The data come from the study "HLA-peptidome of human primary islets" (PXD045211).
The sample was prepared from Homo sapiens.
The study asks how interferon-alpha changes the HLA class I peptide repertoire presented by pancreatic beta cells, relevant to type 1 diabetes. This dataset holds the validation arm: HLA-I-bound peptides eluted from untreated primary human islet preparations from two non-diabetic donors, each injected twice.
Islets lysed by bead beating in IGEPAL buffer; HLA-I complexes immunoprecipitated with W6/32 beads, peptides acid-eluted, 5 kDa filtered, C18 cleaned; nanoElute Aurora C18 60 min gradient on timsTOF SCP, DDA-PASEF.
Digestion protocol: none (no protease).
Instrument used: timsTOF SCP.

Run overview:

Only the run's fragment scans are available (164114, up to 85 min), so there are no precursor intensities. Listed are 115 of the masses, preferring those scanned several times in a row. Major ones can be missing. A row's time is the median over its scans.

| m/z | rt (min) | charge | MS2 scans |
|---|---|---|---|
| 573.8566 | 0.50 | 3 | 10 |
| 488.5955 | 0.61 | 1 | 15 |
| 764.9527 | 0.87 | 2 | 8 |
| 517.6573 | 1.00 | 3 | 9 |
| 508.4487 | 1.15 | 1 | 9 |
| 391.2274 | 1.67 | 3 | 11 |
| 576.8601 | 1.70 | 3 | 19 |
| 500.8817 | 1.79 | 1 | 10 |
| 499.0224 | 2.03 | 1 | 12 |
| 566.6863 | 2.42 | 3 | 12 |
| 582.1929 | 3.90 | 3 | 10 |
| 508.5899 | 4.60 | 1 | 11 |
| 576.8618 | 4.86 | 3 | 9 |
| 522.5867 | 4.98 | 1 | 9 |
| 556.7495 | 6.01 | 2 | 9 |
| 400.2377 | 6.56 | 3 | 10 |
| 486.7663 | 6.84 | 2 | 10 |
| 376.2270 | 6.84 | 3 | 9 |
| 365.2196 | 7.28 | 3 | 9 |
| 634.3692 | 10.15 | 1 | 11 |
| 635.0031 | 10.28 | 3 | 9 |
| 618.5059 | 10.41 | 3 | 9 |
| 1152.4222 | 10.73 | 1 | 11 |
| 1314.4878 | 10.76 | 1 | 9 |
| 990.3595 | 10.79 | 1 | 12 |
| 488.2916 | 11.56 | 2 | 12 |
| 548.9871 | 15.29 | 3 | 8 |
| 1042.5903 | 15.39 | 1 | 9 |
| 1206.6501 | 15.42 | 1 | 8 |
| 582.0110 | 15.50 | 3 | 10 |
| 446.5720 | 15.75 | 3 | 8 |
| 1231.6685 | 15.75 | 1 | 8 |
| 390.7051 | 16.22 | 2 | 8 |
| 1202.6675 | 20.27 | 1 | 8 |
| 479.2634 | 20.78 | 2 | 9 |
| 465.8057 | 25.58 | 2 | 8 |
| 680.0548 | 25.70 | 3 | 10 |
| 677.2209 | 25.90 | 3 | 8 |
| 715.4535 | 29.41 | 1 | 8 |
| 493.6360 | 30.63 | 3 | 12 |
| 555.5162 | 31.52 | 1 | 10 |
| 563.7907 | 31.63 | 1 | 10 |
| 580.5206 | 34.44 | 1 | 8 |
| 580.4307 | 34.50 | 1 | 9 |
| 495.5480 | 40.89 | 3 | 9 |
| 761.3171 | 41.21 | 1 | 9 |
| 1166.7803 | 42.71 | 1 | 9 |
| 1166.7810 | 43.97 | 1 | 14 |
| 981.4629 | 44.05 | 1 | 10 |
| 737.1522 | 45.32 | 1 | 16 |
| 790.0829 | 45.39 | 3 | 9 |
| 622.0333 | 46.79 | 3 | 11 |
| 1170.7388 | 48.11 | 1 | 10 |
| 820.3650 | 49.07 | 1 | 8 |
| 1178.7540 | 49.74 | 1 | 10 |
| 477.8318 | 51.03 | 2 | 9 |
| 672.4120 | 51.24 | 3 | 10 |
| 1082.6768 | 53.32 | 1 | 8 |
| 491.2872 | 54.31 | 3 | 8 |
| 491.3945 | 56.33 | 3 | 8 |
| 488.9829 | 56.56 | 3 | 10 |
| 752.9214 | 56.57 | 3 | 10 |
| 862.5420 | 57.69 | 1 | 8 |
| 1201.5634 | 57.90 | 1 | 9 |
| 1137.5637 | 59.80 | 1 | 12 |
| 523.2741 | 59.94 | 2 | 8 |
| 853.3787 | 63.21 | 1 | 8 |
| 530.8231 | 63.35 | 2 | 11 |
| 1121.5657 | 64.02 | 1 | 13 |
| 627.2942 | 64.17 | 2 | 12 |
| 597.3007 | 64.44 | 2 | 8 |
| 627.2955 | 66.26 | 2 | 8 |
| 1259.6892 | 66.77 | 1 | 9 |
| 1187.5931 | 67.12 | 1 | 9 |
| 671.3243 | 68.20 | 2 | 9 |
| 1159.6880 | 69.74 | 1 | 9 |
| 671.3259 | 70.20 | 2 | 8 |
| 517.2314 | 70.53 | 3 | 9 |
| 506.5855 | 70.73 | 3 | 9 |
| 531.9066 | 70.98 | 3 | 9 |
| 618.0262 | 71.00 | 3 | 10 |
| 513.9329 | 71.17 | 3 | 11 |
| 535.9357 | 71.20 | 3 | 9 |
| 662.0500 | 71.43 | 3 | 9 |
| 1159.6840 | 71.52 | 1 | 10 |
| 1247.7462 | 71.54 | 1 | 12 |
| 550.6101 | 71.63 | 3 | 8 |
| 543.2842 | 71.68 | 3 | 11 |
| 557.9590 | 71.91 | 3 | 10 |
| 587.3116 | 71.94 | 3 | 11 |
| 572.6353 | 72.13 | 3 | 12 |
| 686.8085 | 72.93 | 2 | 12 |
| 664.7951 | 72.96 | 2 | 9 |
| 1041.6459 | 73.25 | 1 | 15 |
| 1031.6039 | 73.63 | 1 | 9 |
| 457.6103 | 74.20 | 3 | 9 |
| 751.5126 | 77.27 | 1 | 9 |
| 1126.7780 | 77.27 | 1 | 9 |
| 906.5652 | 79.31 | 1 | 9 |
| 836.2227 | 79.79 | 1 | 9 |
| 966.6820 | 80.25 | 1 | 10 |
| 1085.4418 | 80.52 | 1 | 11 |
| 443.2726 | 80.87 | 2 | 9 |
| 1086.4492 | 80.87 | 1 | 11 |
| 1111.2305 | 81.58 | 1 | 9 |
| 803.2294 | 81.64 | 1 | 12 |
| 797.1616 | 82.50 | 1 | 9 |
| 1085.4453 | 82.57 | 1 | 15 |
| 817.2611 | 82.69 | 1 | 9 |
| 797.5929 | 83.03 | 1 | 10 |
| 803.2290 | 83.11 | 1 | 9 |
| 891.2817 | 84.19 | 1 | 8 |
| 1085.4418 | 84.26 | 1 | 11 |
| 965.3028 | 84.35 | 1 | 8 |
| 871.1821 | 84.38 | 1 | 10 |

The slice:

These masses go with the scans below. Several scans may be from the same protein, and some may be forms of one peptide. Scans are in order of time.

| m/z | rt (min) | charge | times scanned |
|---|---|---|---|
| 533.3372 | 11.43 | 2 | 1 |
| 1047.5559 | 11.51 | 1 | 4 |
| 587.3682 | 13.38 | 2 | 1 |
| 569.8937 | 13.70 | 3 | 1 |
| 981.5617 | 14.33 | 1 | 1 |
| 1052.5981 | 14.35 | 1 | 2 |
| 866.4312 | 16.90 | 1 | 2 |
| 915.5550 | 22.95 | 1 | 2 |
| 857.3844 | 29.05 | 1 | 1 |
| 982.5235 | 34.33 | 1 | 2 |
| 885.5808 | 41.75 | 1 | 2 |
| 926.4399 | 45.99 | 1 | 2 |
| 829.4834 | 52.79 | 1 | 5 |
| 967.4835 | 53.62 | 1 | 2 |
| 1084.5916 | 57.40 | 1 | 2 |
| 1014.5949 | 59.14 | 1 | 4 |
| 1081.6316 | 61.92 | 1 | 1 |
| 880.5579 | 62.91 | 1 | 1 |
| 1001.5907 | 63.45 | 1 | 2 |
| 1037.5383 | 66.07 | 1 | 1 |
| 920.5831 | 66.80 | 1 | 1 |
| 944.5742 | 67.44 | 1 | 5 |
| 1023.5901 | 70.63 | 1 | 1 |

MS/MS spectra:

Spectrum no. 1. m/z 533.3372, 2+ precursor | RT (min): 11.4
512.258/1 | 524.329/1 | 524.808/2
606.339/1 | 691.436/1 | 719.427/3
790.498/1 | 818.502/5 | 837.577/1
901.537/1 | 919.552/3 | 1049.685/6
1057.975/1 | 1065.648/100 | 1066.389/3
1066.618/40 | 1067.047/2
Interpreted peaks:
- b5, 606.34
- b6 +L, 719.43
- b7 +V, 818.50
- b8 +T, 919.55
- b8-H2O, 901.54
- a6, 691.44
- a7, 790.50
- p-H2O^2+, 524.33
- p-NH3^2+, 524.81
- p, 1065.65
Possible peptides:
1. LARHQLVTK [fairly confident, 90%]

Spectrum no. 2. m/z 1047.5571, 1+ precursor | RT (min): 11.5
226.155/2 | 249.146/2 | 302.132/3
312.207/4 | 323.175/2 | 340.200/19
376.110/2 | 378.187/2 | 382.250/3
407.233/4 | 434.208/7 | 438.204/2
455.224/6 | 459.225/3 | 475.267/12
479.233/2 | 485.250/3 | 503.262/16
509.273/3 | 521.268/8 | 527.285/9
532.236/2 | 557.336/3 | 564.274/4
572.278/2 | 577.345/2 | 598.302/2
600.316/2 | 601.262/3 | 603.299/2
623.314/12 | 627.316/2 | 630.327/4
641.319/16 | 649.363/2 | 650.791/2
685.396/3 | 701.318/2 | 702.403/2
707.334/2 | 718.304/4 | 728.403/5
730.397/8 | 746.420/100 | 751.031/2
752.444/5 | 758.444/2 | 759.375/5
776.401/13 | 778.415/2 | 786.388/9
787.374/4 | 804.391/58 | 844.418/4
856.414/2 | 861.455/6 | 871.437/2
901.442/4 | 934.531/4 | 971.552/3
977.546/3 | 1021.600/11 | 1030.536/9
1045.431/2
Interpreted peaks:
- y3 +YPK, 407.23
- y4 +N, 521.27
- y5 +K, 649.36
- y6 +P, 746.42
- y7 +D, 861.46
- b3 +SVD, 302.13
- b5 +PK, 527.29
- b6 +N, 641.32
- b7 +Y, 804.39
- b8 +P, 901.44
- y2-H2O, 226.16
- y4-H2O, 503.26
- y7-NH3, 844.42
- b5-H2O, 509.27
- b6-H2O, 623.31
- b7-H2O, 786.39
- b7-NH3, 787.37
- a7, 776.40
- p-NH3, 1030.54
- int. PKN, 340.20
- int. DPKN, 455.22
- int. PKNYP, 600.32
Possible peptides:
1. SVDPKNYPK [confident, 99%]

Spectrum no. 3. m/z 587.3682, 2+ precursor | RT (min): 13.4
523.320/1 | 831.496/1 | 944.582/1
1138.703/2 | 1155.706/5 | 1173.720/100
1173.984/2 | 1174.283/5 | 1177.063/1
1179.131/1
Interpreted peaks:
- y7, 831.50
- y8 +I, 944.58
- y9^2+ +T, 523.32
- p, 1173.72
Possible peptides:
1. KTITQIVKDK [fairly confident, 90%]

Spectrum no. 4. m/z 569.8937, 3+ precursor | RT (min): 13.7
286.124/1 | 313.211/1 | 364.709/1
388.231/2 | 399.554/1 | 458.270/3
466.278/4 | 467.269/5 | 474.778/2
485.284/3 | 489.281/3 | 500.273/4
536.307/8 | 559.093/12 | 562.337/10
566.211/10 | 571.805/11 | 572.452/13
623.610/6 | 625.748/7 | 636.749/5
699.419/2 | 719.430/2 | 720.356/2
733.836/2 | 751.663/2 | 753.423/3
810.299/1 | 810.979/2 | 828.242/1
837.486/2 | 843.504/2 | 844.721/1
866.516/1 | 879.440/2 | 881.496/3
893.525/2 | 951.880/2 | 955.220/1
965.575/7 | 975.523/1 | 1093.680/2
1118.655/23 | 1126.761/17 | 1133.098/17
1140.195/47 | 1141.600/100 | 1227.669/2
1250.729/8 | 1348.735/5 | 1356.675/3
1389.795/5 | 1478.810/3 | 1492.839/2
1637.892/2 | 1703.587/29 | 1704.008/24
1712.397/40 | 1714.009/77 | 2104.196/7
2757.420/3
Interpreted peaks: none made
Possible peptides: no confident match

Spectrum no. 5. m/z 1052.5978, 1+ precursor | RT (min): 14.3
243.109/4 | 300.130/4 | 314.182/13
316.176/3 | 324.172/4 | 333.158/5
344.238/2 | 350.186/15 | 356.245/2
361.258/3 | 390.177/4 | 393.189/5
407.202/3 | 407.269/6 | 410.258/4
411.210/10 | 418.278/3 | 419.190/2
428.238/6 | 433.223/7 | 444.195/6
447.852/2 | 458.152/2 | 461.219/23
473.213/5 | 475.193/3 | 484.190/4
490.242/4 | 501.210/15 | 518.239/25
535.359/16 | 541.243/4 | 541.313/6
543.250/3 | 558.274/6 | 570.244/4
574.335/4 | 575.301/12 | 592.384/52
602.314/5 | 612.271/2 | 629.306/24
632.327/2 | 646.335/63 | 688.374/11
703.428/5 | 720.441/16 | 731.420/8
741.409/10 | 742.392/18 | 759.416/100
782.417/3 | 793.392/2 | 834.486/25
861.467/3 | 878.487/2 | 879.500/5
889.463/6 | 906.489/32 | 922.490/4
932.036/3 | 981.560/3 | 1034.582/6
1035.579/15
Interpreted peaks:
- y3 +IFK, 407.27
- y4 +K, 535.36
- y5 +G, 592.38
- y6 +Q, 720.44
- y7 +N, 834.49
- y8 +F, 981.56
- b3 +AFN, 333.16
- b4 +Q, 461.22
- b5 +G, 518.24
- b6 +K, 646.34
- b7 +I, 759.42
- b8 +F, 906.49
- y6-NH3, 703.43
- b4-NH3, 444.20
- b5-NH3, 501.21
- b6-NH3, 629.31
- b7-H2O, 741.41
- b7-NH3, 742.39
- b8-NH3, 889.46
- a4, 433.22
- a5, 490.24
- a7, 731.42
- a8, 878.49
- p-H2O, 1034.58
- p-NH3, 1035.58
- int. NQ, 243.11
- int. NQG, 300.13
- int. QGK, 314.18
- int. FNQ, 390.18
Possible peptides:
1. AFNQGKIFK [confident, 99%]

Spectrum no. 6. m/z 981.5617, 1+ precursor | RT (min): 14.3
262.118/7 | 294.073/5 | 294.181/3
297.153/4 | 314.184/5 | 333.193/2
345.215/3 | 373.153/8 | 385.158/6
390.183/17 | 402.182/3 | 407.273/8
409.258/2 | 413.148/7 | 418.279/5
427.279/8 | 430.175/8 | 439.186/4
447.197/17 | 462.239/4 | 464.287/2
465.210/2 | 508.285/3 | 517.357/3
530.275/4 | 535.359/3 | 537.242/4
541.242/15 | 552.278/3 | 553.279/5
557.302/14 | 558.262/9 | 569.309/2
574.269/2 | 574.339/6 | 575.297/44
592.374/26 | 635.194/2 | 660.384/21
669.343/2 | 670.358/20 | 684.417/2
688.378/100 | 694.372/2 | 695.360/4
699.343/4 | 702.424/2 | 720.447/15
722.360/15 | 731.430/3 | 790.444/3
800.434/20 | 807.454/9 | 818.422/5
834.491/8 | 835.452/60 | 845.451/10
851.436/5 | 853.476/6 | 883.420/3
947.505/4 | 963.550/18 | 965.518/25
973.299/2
Compared with scan 5, the neutral mass is about 71.04 Da lighter. Recurring here: that scan's y3, y4, y5, y6 and y7. Moved by the same mass: that scan's b3 to 262.12 (b2 here), b4 to 390.18 (b3 here), b5 to 447.20 (b4 here), b6 to 575.30 (b5 here), b7 to 688.38 (b6 here).
Interpreted peaks:
- y2 +FK, 294.18
- y3 +I, 407.27
- y4 +K, 535.36
- y5 +G, 592.37
- y6 +Q, 720.45
- y7 +N, 834.49
- b2 +FN, 262.12
- b3 +Q, 390.18
- b4 +G, 447.20
- b5 +K, 575.30
- b6 +I, 688.38
- b7 +F, 835.45
- y4-H2O, 517.36
- b4-NH3, 430.18
- b5-H2O, 557.30
- b5-NH3, 558.26
- b6-H2O, 670.36
- b7-NH3, 818.42
- a6, 660.38
- a7, 807.45
- p-H2O, 963.55
- int. QGK, 314.18
Possible peptides:
1. FNQGKIFK [confident, 99%]

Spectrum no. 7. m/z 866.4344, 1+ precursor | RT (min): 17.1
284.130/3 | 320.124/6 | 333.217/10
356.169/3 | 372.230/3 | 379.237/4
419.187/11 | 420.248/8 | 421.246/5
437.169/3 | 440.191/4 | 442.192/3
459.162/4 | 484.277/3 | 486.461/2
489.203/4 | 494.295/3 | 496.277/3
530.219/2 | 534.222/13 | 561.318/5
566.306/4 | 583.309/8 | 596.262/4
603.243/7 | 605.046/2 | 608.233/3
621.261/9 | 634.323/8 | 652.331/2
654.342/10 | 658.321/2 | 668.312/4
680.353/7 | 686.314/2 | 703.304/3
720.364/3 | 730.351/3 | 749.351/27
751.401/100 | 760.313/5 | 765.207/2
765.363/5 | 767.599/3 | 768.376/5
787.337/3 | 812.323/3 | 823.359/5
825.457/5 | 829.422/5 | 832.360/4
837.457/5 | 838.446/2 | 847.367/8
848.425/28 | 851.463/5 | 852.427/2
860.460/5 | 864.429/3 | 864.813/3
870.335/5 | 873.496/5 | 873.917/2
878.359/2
Interpreted peaks:
- y3 +SKV, 333.22
- y4 +S, 420.25
- y5 +Y, 583.31
- y6 +A, 654.34
- y7 +P, 751.40
- b3 +DPA, 284.13
- b5 +YS, 534.22
- b6 +S, 621.26
- b7 +K, 749.35
- b6-H2O, 603.24
- p-H2O, 848.43
- int. PAYSSK, 634.32
Possible peptides:
1. DPAYSSKV [confident, 99%]

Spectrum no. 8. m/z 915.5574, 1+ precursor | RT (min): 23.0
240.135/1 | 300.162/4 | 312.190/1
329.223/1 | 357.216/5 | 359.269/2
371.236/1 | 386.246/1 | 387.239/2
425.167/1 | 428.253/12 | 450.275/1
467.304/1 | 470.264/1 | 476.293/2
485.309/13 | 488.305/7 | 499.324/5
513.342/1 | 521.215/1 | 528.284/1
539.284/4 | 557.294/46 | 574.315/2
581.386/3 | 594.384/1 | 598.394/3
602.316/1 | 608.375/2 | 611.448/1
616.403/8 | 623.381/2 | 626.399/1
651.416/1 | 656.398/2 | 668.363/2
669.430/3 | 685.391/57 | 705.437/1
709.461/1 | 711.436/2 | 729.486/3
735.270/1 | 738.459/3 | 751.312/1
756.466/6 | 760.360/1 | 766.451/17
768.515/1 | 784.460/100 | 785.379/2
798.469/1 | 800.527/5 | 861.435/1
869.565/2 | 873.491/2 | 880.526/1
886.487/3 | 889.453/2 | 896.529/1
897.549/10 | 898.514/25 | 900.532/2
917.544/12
Interpreted peaks:
- y3 +KVI, 359.27
- y4 +E, 488.31
- y5 +K, 616.40
- y6 +L, 729.49
- y7 +A, 800.53
- b3 +DAL, 300.16
- b4 +K, 428.25
- b5 +E, 557.29
- b6 +K, 685.39
- b7 +V, 784.46
- y5-H2O, 598.39
- b5-H2O, 539.28
- b6-NH3, 668.36
- b7-H2O, 766.45
- a7, 756.47
- p-H2O, 897.55
- p-NH3, 898.51
- int. EKV, 357.22
- int. LKE, 371.24
- int. KEK, 386.25
- int. KEKV, 485.31
- int. LKEK, 499.32
Possible peptides:
1. DALKEKVI [confident, 99%]

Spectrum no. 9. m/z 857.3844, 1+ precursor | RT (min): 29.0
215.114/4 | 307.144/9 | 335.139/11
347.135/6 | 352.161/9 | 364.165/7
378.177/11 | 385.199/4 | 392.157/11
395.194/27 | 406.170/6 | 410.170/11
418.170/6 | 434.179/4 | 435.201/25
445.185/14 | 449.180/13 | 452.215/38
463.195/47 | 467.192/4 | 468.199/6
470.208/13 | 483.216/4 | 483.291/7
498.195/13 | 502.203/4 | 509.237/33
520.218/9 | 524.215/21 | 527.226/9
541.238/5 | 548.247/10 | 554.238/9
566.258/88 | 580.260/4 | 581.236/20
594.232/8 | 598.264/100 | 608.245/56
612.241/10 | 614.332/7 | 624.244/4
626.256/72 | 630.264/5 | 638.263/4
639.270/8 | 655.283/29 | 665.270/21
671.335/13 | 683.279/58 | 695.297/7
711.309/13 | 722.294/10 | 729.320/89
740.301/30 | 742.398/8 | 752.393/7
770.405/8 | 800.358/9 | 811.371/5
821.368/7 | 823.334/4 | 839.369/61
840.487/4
Interpreted peaks:
- y4, 395.19
- y5 +G, 452.22
- y6 +G, 509.24
- y7 +G, 566.26
- y8 +Y, 729.32
- y9 +A, 800.36
- b5, 406.17
- b6 +G, 463.20
- b7 +Y, 626.26
- b8 +G, 683.28
- b9 +G, 740.30
- b6-H2O, 445.19
- b7-H2O, 608.25
- b8-H2O, 665.27
- b9-H2O, 722.29
- a5, 378.18
- a6, 435.20
- a7, 598.26
- a8, 655.28
- p-H2O, 839.37
- int. YGGG, 335.14
Possible peptides:
1. GAYGGGYGGV [confident, 99%]

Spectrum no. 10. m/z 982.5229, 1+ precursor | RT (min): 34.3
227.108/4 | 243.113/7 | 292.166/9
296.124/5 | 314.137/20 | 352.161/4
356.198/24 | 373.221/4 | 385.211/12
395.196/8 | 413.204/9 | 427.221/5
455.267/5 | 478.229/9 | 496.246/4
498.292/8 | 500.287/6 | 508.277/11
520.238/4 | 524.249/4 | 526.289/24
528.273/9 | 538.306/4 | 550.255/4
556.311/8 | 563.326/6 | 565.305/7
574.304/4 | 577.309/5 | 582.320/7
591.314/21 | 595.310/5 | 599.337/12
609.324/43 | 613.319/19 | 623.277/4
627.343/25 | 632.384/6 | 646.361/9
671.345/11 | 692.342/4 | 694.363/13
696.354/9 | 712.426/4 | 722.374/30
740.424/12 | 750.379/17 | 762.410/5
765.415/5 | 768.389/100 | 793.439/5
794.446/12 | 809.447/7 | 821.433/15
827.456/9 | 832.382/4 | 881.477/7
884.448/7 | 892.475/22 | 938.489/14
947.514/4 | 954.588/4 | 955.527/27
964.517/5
Interpreted peaks:
- y2 +SH, 243.11
- y3 +L, 356.20
- y4 +V, 455.27
- y5 +T, 556.31
- y6 +D, 671.35
- y7 +P, 768.39
- y8 +L, 881.48
- b4, 427.22
- b5 +T, 528.27
- b6 +V, 627.34
- b7 +L, 740.42
- b8 +S, 827.46
- y5-H2O, 538.31
- y7-H2O, 750.38
- b6-H2O, 609.32
- b8-H2O, 809.45
- a6, 599.34
- a7, 712.43
- p-H2O, 964.52
- int. PDT-H2O, 296.12
- int. PDT, 314.14
- int. PDTV, 413.20
- int. PDTVL, 526.29
- int. PDTVLS, 613.32
Possible peptides:
1. TLPDTVLSH [confident, 99%]

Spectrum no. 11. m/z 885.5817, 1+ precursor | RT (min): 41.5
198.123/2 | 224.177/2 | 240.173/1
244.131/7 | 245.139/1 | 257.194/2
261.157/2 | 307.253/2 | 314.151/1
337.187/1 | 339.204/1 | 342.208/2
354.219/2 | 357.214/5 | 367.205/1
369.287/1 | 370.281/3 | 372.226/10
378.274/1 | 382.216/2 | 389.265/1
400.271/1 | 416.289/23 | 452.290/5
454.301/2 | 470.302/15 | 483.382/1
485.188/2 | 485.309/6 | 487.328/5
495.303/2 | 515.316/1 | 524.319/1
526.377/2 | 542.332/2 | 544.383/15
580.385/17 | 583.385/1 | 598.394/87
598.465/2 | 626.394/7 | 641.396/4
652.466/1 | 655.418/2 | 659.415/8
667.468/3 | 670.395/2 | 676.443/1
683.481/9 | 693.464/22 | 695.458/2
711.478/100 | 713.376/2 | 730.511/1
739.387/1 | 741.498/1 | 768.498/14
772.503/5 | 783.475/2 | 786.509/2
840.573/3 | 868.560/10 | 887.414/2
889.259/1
Interpreted peaks:
- y4, 416.29
- y5 +K, 544.38
- y6 +D, 659.42
- y7 +L, 772.50
- b3 +LLD, 342.21
- b4 +K, 470.30
- b5 +K, 598.39
- b6 +I, 711.48
- b7 +G, 768.50
- y6-H2O, 641.40
- b4-H2O, 452.29
- b5-H2O, 580.39
- b6-H2O, 693.46
- a6, 683.48
- p-NH3, 868.56
- int. DK, 244.13
- int. KK, 257.19
- int. LDK, 357.21
- int. KKI, 370.28
- int. DKK, 372.23
- int. LDKK, 485.31
- int. DK 13C, 245.14
Possible peptides:
1. LLDKKIGV [fairly confident, 95%]

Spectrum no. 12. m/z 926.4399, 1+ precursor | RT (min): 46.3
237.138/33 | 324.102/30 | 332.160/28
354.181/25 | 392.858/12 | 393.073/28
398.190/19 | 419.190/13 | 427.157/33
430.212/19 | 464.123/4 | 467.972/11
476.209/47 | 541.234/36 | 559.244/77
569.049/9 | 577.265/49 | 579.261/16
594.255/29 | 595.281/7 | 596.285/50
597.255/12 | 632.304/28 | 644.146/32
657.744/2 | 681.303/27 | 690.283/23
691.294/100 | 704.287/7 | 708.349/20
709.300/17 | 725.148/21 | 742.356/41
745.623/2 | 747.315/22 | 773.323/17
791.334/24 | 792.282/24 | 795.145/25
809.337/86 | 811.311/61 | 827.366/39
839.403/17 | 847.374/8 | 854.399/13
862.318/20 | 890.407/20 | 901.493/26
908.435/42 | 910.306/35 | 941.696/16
Interpreted peaks:
- y6, 595.28
- y7 +F, 742.36
- y8 +P, 839.40
- b3 +SPF, 332.16
- b4 +S, 419.19
- b5 +G, 476.21
- b6 +T, 577.27
- b8 +MT, 809.34
- b6-H2O, 559.24
- b7-H2O, 690.28
- b8-H2O, 791.33
- p-H2O, 908.44
Possible peptides:
1. SPFSGTMTV [confident, 99%]

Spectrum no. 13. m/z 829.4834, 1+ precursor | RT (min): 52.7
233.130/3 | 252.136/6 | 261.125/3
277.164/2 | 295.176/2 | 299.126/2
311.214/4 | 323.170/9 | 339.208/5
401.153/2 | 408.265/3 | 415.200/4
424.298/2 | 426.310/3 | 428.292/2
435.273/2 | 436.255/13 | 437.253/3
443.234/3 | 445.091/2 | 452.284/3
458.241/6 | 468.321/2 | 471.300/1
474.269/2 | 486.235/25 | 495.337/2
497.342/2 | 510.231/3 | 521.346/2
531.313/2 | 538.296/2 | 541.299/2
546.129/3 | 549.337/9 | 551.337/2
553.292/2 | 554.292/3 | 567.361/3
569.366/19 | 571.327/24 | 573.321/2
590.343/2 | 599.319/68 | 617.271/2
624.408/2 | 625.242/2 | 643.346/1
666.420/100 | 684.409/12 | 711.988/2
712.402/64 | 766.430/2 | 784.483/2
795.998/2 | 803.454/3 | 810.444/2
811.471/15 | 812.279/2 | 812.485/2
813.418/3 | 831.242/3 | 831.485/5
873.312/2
Interpreted peaks:
- y6, 569.37
- y7 +P, 666.42
- b2 +YP, 261.13
- b4 +PG, 415.20
- b5 +A, 486.24
- b6 +I, 599.32
- b7 +L, 712.40
- a2, 233.13
- a5, 458.24
- a6, 571.33
- a7, 684.41
- p-H2O, 811.47
- int. PPG, 252.14
- int. PPGA, 323.17
- int. PGAI, 339.21
- int. PPGAI, 436.26
- int. PGAIL, 452.28
- int. PPGAIL, 549.34
- int. PPGAI 13C, 437.25
- p-H2O 13C, 812.49
Possible peptides:
1. YPPGAILV [confident, 99%]

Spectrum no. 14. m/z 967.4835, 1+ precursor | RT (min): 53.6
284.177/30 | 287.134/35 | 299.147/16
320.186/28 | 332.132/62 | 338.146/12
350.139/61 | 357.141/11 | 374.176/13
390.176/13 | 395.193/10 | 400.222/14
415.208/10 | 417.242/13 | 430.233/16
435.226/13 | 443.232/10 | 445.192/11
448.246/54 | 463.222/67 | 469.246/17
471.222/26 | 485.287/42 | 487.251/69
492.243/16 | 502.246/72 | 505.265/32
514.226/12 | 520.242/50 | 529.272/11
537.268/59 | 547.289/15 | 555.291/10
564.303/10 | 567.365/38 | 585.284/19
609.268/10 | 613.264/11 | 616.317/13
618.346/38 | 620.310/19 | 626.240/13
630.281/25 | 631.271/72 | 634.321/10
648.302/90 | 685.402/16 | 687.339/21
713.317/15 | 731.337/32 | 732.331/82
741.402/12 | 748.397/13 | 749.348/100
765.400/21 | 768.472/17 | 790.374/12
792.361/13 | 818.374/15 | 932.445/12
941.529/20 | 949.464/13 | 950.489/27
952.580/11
Interpreted peaks:
- y3 +TSI, 320.19
- y4 +Q, 448.25
- y5 +G, 505.27
- y6 +L, 618.35
- y7 +F, 765.40
- b3 +DSF, 350.14
- b4 +L, 463.22
- b5 +G, 520.24
- b6 +Q, 648.30
- b7 +T, 749.35
- y4-H2O, 430.23
- y5-H2O, 487.25
- y7-NH3, 748.40
- b5-H2O, 502.25
- b6-H2O, 630.28
- b6-NH3, 631.27
- b7-H2O, 731.34
- b7-NH3, 732.33
- b8-H2O, 818.37
- a4, 435.23
- a5, 492.24
- a6, 620.31
- p-H2O, 949.46
- int. GQT, 287.13
- int. LGQT, 400.22
Possible peptides:
1. DSFLGQTSI [confident, 99%]

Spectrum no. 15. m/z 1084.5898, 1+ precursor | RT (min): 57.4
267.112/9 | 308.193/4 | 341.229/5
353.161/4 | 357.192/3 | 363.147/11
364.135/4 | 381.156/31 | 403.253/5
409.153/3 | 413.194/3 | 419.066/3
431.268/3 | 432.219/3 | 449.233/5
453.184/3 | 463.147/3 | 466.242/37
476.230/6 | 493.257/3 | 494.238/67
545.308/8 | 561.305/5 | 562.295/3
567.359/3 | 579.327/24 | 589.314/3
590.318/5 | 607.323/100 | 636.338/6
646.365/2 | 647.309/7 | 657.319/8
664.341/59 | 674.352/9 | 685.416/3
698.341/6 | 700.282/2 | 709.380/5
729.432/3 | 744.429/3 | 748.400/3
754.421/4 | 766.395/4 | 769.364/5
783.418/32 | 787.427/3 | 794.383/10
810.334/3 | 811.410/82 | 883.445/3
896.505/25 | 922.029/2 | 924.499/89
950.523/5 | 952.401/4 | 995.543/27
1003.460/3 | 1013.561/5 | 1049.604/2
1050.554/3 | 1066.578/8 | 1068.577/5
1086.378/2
Interpreted peaks:
- b2 +HE, 267.11
- b3 +N, 381.16
- b4 +I, 494.24
- b5 +L, 607.32
- b6 +G, 664.34
- b7 +F, 811.41
- b8 +I, 924.50
- b9 +A, 995.54
- b5-H2O, 589.31
- b6-NH3, 647.31
- b7-NH3, 794.38
- a3, 353.16
- a4, 466.24
- a5, 579.33
- a7, 783.42
- a8, 896.51
- p-H2O, 1066.58
- int. ILGF, 431.27
Possible peptides:
1. HENILGFIAA [confident, 99%]

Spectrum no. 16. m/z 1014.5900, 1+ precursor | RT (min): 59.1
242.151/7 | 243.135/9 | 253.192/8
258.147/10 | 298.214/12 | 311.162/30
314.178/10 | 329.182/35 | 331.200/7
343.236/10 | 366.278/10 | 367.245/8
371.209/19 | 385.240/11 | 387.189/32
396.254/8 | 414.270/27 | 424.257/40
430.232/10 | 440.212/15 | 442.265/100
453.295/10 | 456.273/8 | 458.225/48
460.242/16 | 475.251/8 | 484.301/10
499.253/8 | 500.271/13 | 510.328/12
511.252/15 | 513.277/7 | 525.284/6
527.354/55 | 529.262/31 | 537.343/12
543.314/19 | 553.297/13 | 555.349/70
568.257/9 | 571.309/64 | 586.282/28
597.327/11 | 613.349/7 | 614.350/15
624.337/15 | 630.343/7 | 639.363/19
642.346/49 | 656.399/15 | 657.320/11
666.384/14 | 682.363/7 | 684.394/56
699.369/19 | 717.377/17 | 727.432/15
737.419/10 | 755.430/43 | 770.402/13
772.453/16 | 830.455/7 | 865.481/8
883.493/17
Interpreted peaks:
- y3 +AQL, 331.20
- y4 +E, 460.24
- y6 +GI, 630.34
- y7 +S, 717.38
- y8 +I, 830.46
- b3 +ALI, 298.21
- b4 +S, 385.24
- b5 +G, 442.27
- b6 +I, 555.35
- b7 +E, 684.39
- b8 +A, 755.43
- b9 +Q, 883.49
- y2-H2O, 242.15
- y7-H2O, 699.37
- b5-H2O, 424.26
- b6-H2O, 537.34
- b7-H2O, 666.38
- b8-H2O, 737.42
- b9-H2O, 865.48
- a5, 414.27
- a6, 527.35
- a7, 656.40
- a8, 727.43
- int. ISG, 258.15
- int. SGIE, 387.19
Possible peptides:
1. ALISGIEAQL [confident, 99%]

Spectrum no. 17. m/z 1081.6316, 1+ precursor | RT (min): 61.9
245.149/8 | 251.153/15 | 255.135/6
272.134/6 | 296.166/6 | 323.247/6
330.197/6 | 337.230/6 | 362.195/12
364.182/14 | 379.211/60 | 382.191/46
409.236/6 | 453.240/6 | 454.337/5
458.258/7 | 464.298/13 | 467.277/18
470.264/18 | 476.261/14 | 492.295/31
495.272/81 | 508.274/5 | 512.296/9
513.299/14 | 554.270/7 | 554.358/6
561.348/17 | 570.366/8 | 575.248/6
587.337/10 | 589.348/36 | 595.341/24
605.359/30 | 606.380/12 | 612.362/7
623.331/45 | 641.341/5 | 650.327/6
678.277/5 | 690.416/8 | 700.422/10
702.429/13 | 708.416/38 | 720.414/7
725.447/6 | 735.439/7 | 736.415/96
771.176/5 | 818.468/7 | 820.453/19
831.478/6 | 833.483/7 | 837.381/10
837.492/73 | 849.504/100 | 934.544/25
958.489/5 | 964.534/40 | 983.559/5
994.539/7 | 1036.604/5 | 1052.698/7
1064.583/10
Interpreted peaks:
- y5, 587.34
- y6 +L, 700.42
- y7 +H, 837.49
- y8 +P, 934.54
- b3 +FPH, 382.19
- b4 +L, 495.27
- b5 +Q, 623.33
- b6 +L, 736.42
- b7 +L, 849.50
- b8 +D, 964.53
- y7-NH3, 820.45
- b7-H2O, 831.48
- a4, 467.28
- a5, 595.34
- a6, 708.42
- p-NH3, 1064.58
- int. HL, 251.15
- int. HLQ, 379.21
- int. QLLD, 470.26
- int. PHLQ, 476.26
- int. HLQL, 492.30
- int. PHLQL, 589.35
- int. PHLQLL, 702.43
Possible peptides:
1. FPHLQLLDV [fairly confident, 90%]

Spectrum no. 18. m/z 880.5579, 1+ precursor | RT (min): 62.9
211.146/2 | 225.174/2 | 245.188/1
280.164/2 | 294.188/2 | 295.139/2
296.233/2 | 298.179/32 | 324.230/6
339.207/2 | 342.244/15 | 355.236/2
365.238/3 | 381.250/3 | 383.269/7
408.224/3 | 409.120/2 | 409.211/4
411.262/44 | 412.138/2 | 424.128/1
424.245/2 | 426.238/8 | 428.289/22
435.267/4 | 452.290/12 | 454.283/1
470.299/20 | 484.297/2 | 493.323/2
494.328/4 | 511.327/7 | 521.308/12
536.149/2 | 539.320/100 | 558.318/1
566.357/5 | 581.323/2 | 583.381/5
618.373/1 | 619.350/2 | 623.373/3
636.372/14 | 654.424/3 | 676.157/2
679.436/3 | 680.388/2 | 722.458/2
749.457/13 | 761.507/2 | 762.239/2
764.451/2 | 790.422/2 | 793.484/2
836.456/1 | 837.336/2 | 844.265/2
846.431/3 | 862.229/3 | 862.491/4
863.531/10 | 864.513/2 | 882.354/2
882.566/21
Interpreted peaks:
- y2 +II, 245.19
- y3 +P, 342.24
- y4 +Q, 470.30
- y5 +L, 583.38
- b3 +SPL, 298.18
- b4 +L, 411.26
- b5 +Q, 539.32
- b6 +P, 636.37
- b7 +I, 749.46
- y3-H2O, 324.23
- y4-H2O, 452.29
- y5-NH3, 566.36
- y6-NH3, 679.44
- b5-H2O, 521.31
- b6-H2O, 618.37
- b6-NH3, 619.35
- a4, 383.27
- a5, 511.33
- p-NH3, 863.53
- int. PL, 211.15
- int. LQP, 339.21
- int. LLQ, 355.24
Possible peptides:
1. SPLLQPII [fairly confident, 95%]

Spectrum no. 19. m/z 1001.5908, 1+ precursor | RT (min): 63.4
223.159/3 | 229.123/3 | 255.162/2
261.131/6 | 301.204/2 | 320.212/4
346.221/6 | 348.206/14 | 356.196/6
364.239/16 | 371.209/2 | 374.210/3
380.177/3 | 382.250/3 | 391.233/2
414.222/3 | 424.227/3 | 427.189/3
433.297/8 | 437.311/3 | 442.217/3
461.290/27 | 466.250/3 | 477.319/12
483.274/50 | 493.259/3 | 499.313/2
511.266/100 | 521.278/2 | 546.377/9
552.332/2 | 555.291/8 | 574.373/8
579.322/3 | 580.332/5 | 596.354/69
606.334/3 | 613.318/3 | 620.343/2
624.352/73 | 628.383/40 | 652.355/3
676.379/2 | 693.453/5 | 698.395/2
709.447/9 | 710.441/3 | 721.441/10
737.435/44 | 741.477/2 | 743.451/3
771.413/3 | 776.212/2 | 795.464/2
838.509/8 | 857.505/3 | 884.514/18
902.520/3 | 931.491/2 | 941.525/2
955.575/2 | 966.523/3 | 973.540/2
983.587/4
Interpreted peaks:
- y5, 628.38
- y6 +L, 741.48
- y7 +P, 838.51
- b2 +YP, 261.13
- b3 +L, 374.21
- b4 +H, 511.27
- b5 +I, 624.35
- b6 +L, 737.44
- b7 +F, 884.51
- b4-H2O, 493.26
- b5-H2O, 606.33
- a3, 346.22
- a4, 483.27
- a5, 596.35
- a6, 709.45
- p-H2O, 983.59
- int. PLH, 348.21
- int. LHI, 364.24
- int. PLHI, 461.29
- int. LHIL, 477.32
- int. PLHIL, 574.37
- int. PLHILF, 721.44
- a6 13C, 710.44
Possible peptides:
1. YPLHILFV [confident, 99%]

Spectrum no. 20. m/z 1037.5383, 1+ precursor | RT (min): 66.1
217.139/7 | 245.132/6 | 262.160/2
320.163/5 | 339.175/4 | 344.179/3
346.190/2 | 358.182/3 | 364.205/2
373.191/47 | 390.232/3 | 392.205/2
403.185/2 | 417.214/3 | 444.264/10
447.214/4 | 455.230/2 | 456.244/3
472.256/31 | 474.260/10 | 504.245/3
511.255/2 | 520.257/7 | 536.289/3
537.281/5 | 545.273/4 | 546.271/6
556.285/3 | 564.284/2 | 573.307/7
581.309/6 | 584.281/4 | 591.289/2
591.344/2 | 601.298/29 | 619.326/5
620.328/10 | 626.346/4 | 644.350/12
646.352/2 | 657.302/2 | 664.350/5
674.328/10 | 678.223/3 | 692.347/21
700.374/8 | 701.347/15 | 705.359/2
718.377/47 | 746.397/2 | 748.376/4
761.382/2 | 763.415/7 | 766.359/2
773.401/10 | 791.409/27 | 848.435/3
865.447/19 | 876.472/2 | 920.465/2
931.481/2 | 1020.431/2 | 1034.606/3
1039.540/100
Interpreted peaks:
- y3 +VEV, 346.19
- y4 +Q, 474.26
- y6 +PF, 718.38
- y7 +F, 865.45
- b3 +TAF, 320.16
- b4 +P, 417.21
- b5 +F, 564.28
- b6 +Q, 692.35
- b7 +V, 791.41
- b8 +E, 920.47
- y4-H2O, 456.24
- y6-H2O, 700.37
- y6-NH3, 701.35
- y7-NH3, 848.44
- b5-H2O, 546.27
- b6-H2O, 674.33
- b7-H2O, 773.40
- a5, 536.29
- a6, 664.35
- a7, 763.42
- int. PFQ, 373.19
- int. PFQV, 472.26
- int. FQVE, 504.25
- int. FPFQ, 520.26
- int. PFQVE, 601.30
Possible peptides:
1. TAFPFQVEV [confident, 99%]

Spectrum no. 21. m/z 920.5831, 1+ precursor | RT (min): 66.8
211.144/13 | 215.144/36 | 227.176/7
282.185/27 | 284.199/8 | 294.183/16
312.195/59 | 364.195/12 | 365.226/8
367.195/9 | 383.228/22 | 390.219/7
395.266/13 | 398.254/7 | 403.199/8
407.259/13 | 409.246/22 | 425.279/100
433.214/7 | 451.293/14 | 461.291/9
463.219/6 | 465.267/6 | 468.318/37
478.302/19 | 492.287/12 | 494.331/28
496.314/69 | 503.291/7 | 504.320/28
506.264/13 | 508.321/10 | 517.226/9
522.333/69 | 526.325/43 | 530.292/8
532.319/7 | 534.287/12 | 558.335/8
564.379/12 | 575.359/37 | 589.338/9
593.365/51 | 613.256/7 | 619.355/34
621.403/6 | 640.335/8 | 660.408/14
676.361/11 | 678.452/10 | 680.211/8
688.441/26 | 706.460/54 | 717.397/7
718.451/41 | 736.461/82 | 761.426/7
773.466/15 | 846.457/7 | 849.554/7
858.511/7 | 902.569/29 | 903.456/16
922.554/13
Interpreted peaks:
- y2 +PV, 215.14
- y4 +PL, 425.28
- y5 +T, 526.33
- y7 +PL, 736.46
- y8 +L, 849.55
- b3 +ALP, 282.19
- b4 +L, 395.27
- b5 +T, 496.31
- b6 +P, 593.37
- b7 +L, 706.46
- y5-H2O, 508.32
- y6-H2O, 621.40
- y7-H2O, 718.45
- b5-H2O, 478.30
- b6-H2O, 575.36
- b7-H2O, 688.44
- a5, 468.32
- a7, 678.45
- p-H2O, 902.57
- int. LP, 211.14
- int. PLT-H2O, 294.18
- int. PLT, 312.20
- int. PLTP, 409.25
- int. PLTPL, 522.33
Possible peptides:
1. ALPLTPLPV [confident, 99%]

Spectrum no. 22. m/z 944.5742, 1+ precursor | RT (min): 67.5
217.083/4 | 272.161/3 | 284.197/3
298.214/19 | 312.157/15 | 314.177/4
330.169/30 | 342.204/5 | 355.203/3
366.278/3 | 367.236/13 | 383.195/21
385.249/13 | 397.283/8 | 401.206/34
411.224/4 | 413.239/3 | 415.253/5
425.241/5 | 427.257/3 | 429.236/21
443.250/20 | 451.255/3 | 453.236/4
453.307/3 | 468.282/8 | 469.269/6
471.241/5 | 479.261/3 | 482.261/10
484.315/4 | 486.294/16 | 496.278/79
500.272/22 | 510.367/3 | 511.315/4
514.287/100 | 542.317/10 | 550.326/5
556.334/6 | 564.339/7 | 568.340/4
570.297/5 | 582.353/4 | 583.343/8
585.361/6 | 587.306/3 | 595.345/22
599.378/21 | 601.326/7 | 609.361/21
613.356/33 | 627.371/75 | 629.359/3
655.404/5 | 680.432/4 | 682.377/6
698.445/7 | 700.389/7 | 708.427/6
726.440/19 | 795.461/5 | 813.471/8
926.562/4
Interpreted peaks:
- b3 +AII, 298.21
- b4 +S, 385.25
- b5 +E, 514.29
- b6 +L, 627.37
- b7 +V, 726.44
- b8 +S, 813.47
- y5-H2O, 542.32
- b4-H2O, 367.24
- b5-H2O, 496.28
- b6-H2O, 609.36
- b7-H2O, 708.43
- b8-H2O, 795.46
- a5, 486.29
- a6, 599.38
- a7, 698.45
- p-H2O, 926.56
- int. SE, 217.08
- int. ISE-H2O, 312.16
- int. ISE, 330.17
- int. ELV, 342.20
- int. SELV, 429.24
- int. IISE, 443.25
Possible peptides:
1. AIISELVSI [confident, 99%]

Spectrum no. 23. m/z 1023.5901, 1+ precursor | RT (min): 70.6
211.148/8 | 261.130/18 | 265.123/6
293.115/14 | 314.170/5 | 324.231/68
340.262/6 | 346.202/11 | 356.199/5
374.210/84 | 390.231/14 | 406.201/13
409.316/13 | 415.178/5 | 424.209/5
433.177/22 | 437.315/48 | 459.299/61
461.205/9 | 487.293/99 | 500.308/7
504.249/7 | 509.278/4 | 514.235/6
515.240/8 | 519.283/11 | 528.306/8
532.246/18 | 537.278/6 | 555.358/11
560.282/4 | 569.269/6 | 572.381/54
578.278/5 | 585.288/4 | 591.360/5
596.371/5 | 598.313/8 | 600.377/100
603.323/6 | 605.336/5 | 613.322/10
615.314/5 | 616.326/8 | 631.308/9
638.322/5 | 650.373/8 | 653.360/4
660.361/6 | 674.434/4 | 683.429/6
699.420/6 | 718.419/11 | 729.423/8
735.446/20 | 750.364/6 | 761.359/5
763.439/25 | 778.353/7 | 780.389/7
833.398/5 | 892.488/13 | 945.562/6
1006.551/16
Interpreted peaks:
- y3 +YEI, 424.21
- y5 +IL, 650.37
- b2 +YP, 261.13
- b3 +I, 374.21
- b4 +I, 487.29
- b5 +L, 600.38
- b6 +Y, 763.44
- b7 +E, 892.49
- y3-H2O, 406.20
- y4-H2O, 519.28
- a4, 459.30
- a5, 572.38
- a6, 735.45
- p-NH3, 1006.55
- int. PII, 324.23
- int. IIL, 340.26
- int. PIIL, 437.32
- int. PIILYE, 729.42
Possible peptides:
1. YPIILYEI [confident, 98%]

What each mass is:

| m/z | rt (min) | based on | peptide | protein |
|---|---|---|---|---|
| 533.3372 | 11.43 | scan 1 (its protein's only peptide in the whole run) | LARHQLVTK | STARD13 (rests on one peptide) |
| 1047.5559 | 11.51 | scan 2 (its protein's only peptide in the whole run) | SVDPKNYPK | IL1B (rests on one peptide) |
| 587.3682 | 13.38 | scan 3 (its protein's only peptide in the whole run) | KTITQIVKDK | RFX6 (rests on one peptide) |
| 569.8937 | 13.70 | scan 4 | no label | - |
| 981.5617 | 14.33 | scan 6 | FNQGKIFK | EEF1G |
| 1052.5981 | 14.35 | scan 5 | AFNQGKIFK | EEF1G |
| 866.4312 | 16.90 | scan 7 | DPAYSSKV | CCAR2 |
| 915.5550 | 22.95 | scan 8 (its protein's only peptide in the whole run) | DALKEKVI | MAT2A (rests on one peptide) |
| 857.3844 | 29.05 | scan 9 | GAYGGGYGGV | KRT19 (or a close relative) |
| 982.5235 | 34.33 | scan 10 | TLPDTVLSH | NDRG4 |
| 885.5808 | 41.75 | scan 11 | LLDKKIGV | CCT2 |
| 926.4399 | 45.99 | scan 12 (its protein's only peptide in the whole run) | SPFSGTMTV | CCSER2 (rests on one peptide) |
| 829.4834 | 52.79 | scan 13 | YPPGAILV | DHX57 |
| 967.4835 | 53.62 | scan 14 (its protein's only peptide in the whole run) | DSFLGQTSI | SEC23IP (rests on one peptide) |
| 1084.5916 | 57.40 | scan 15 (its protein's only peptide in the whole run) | HENILGFIAA | BMPR1A (or a close relative) (rests on one peptide) |
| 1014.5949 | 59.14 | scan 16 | ALISGIEAQL | KRT19 (or a close relative) |
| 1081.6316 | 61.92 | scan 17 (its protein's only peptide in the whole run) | FPHLQLLDV | LRRC58 (rests on one peptide) |
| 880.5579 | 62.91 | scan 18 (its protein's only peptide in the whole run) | SPLLQPII | FAM13A (rests on one peptide) |
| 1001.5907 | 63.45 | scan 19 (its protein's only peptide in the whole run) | YPLHILFV | AP1B1 (rests on one peptide) |
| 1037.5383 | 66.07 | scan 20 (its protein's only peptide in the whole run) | TAFPFQVEV | SMCHD1 (rests on one peptide) |
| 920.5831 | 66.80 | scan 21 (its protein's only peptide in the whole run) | ALPLTPLPV | TLE5 (rests on one peptide) |
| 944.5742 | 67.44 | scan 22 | AIISELVSI | EIF4G2 |
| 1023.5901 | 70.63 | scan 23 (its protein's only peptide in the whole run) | YPIILYEI | AHI1 (rests on one peptide) |

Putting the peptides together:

- Scans 5 and 6: 2 peptides of Elongation factor 1-gamma (EEF1G, P26641). These scans cover residues 429-437 of its 437 residues.
- Scans 9 and 16: 2 peptides of Keratin, type I cytoskeletal 19 (KRT19, P08727). These scans cover residues 59-68 and 340-349 of its 400 residues.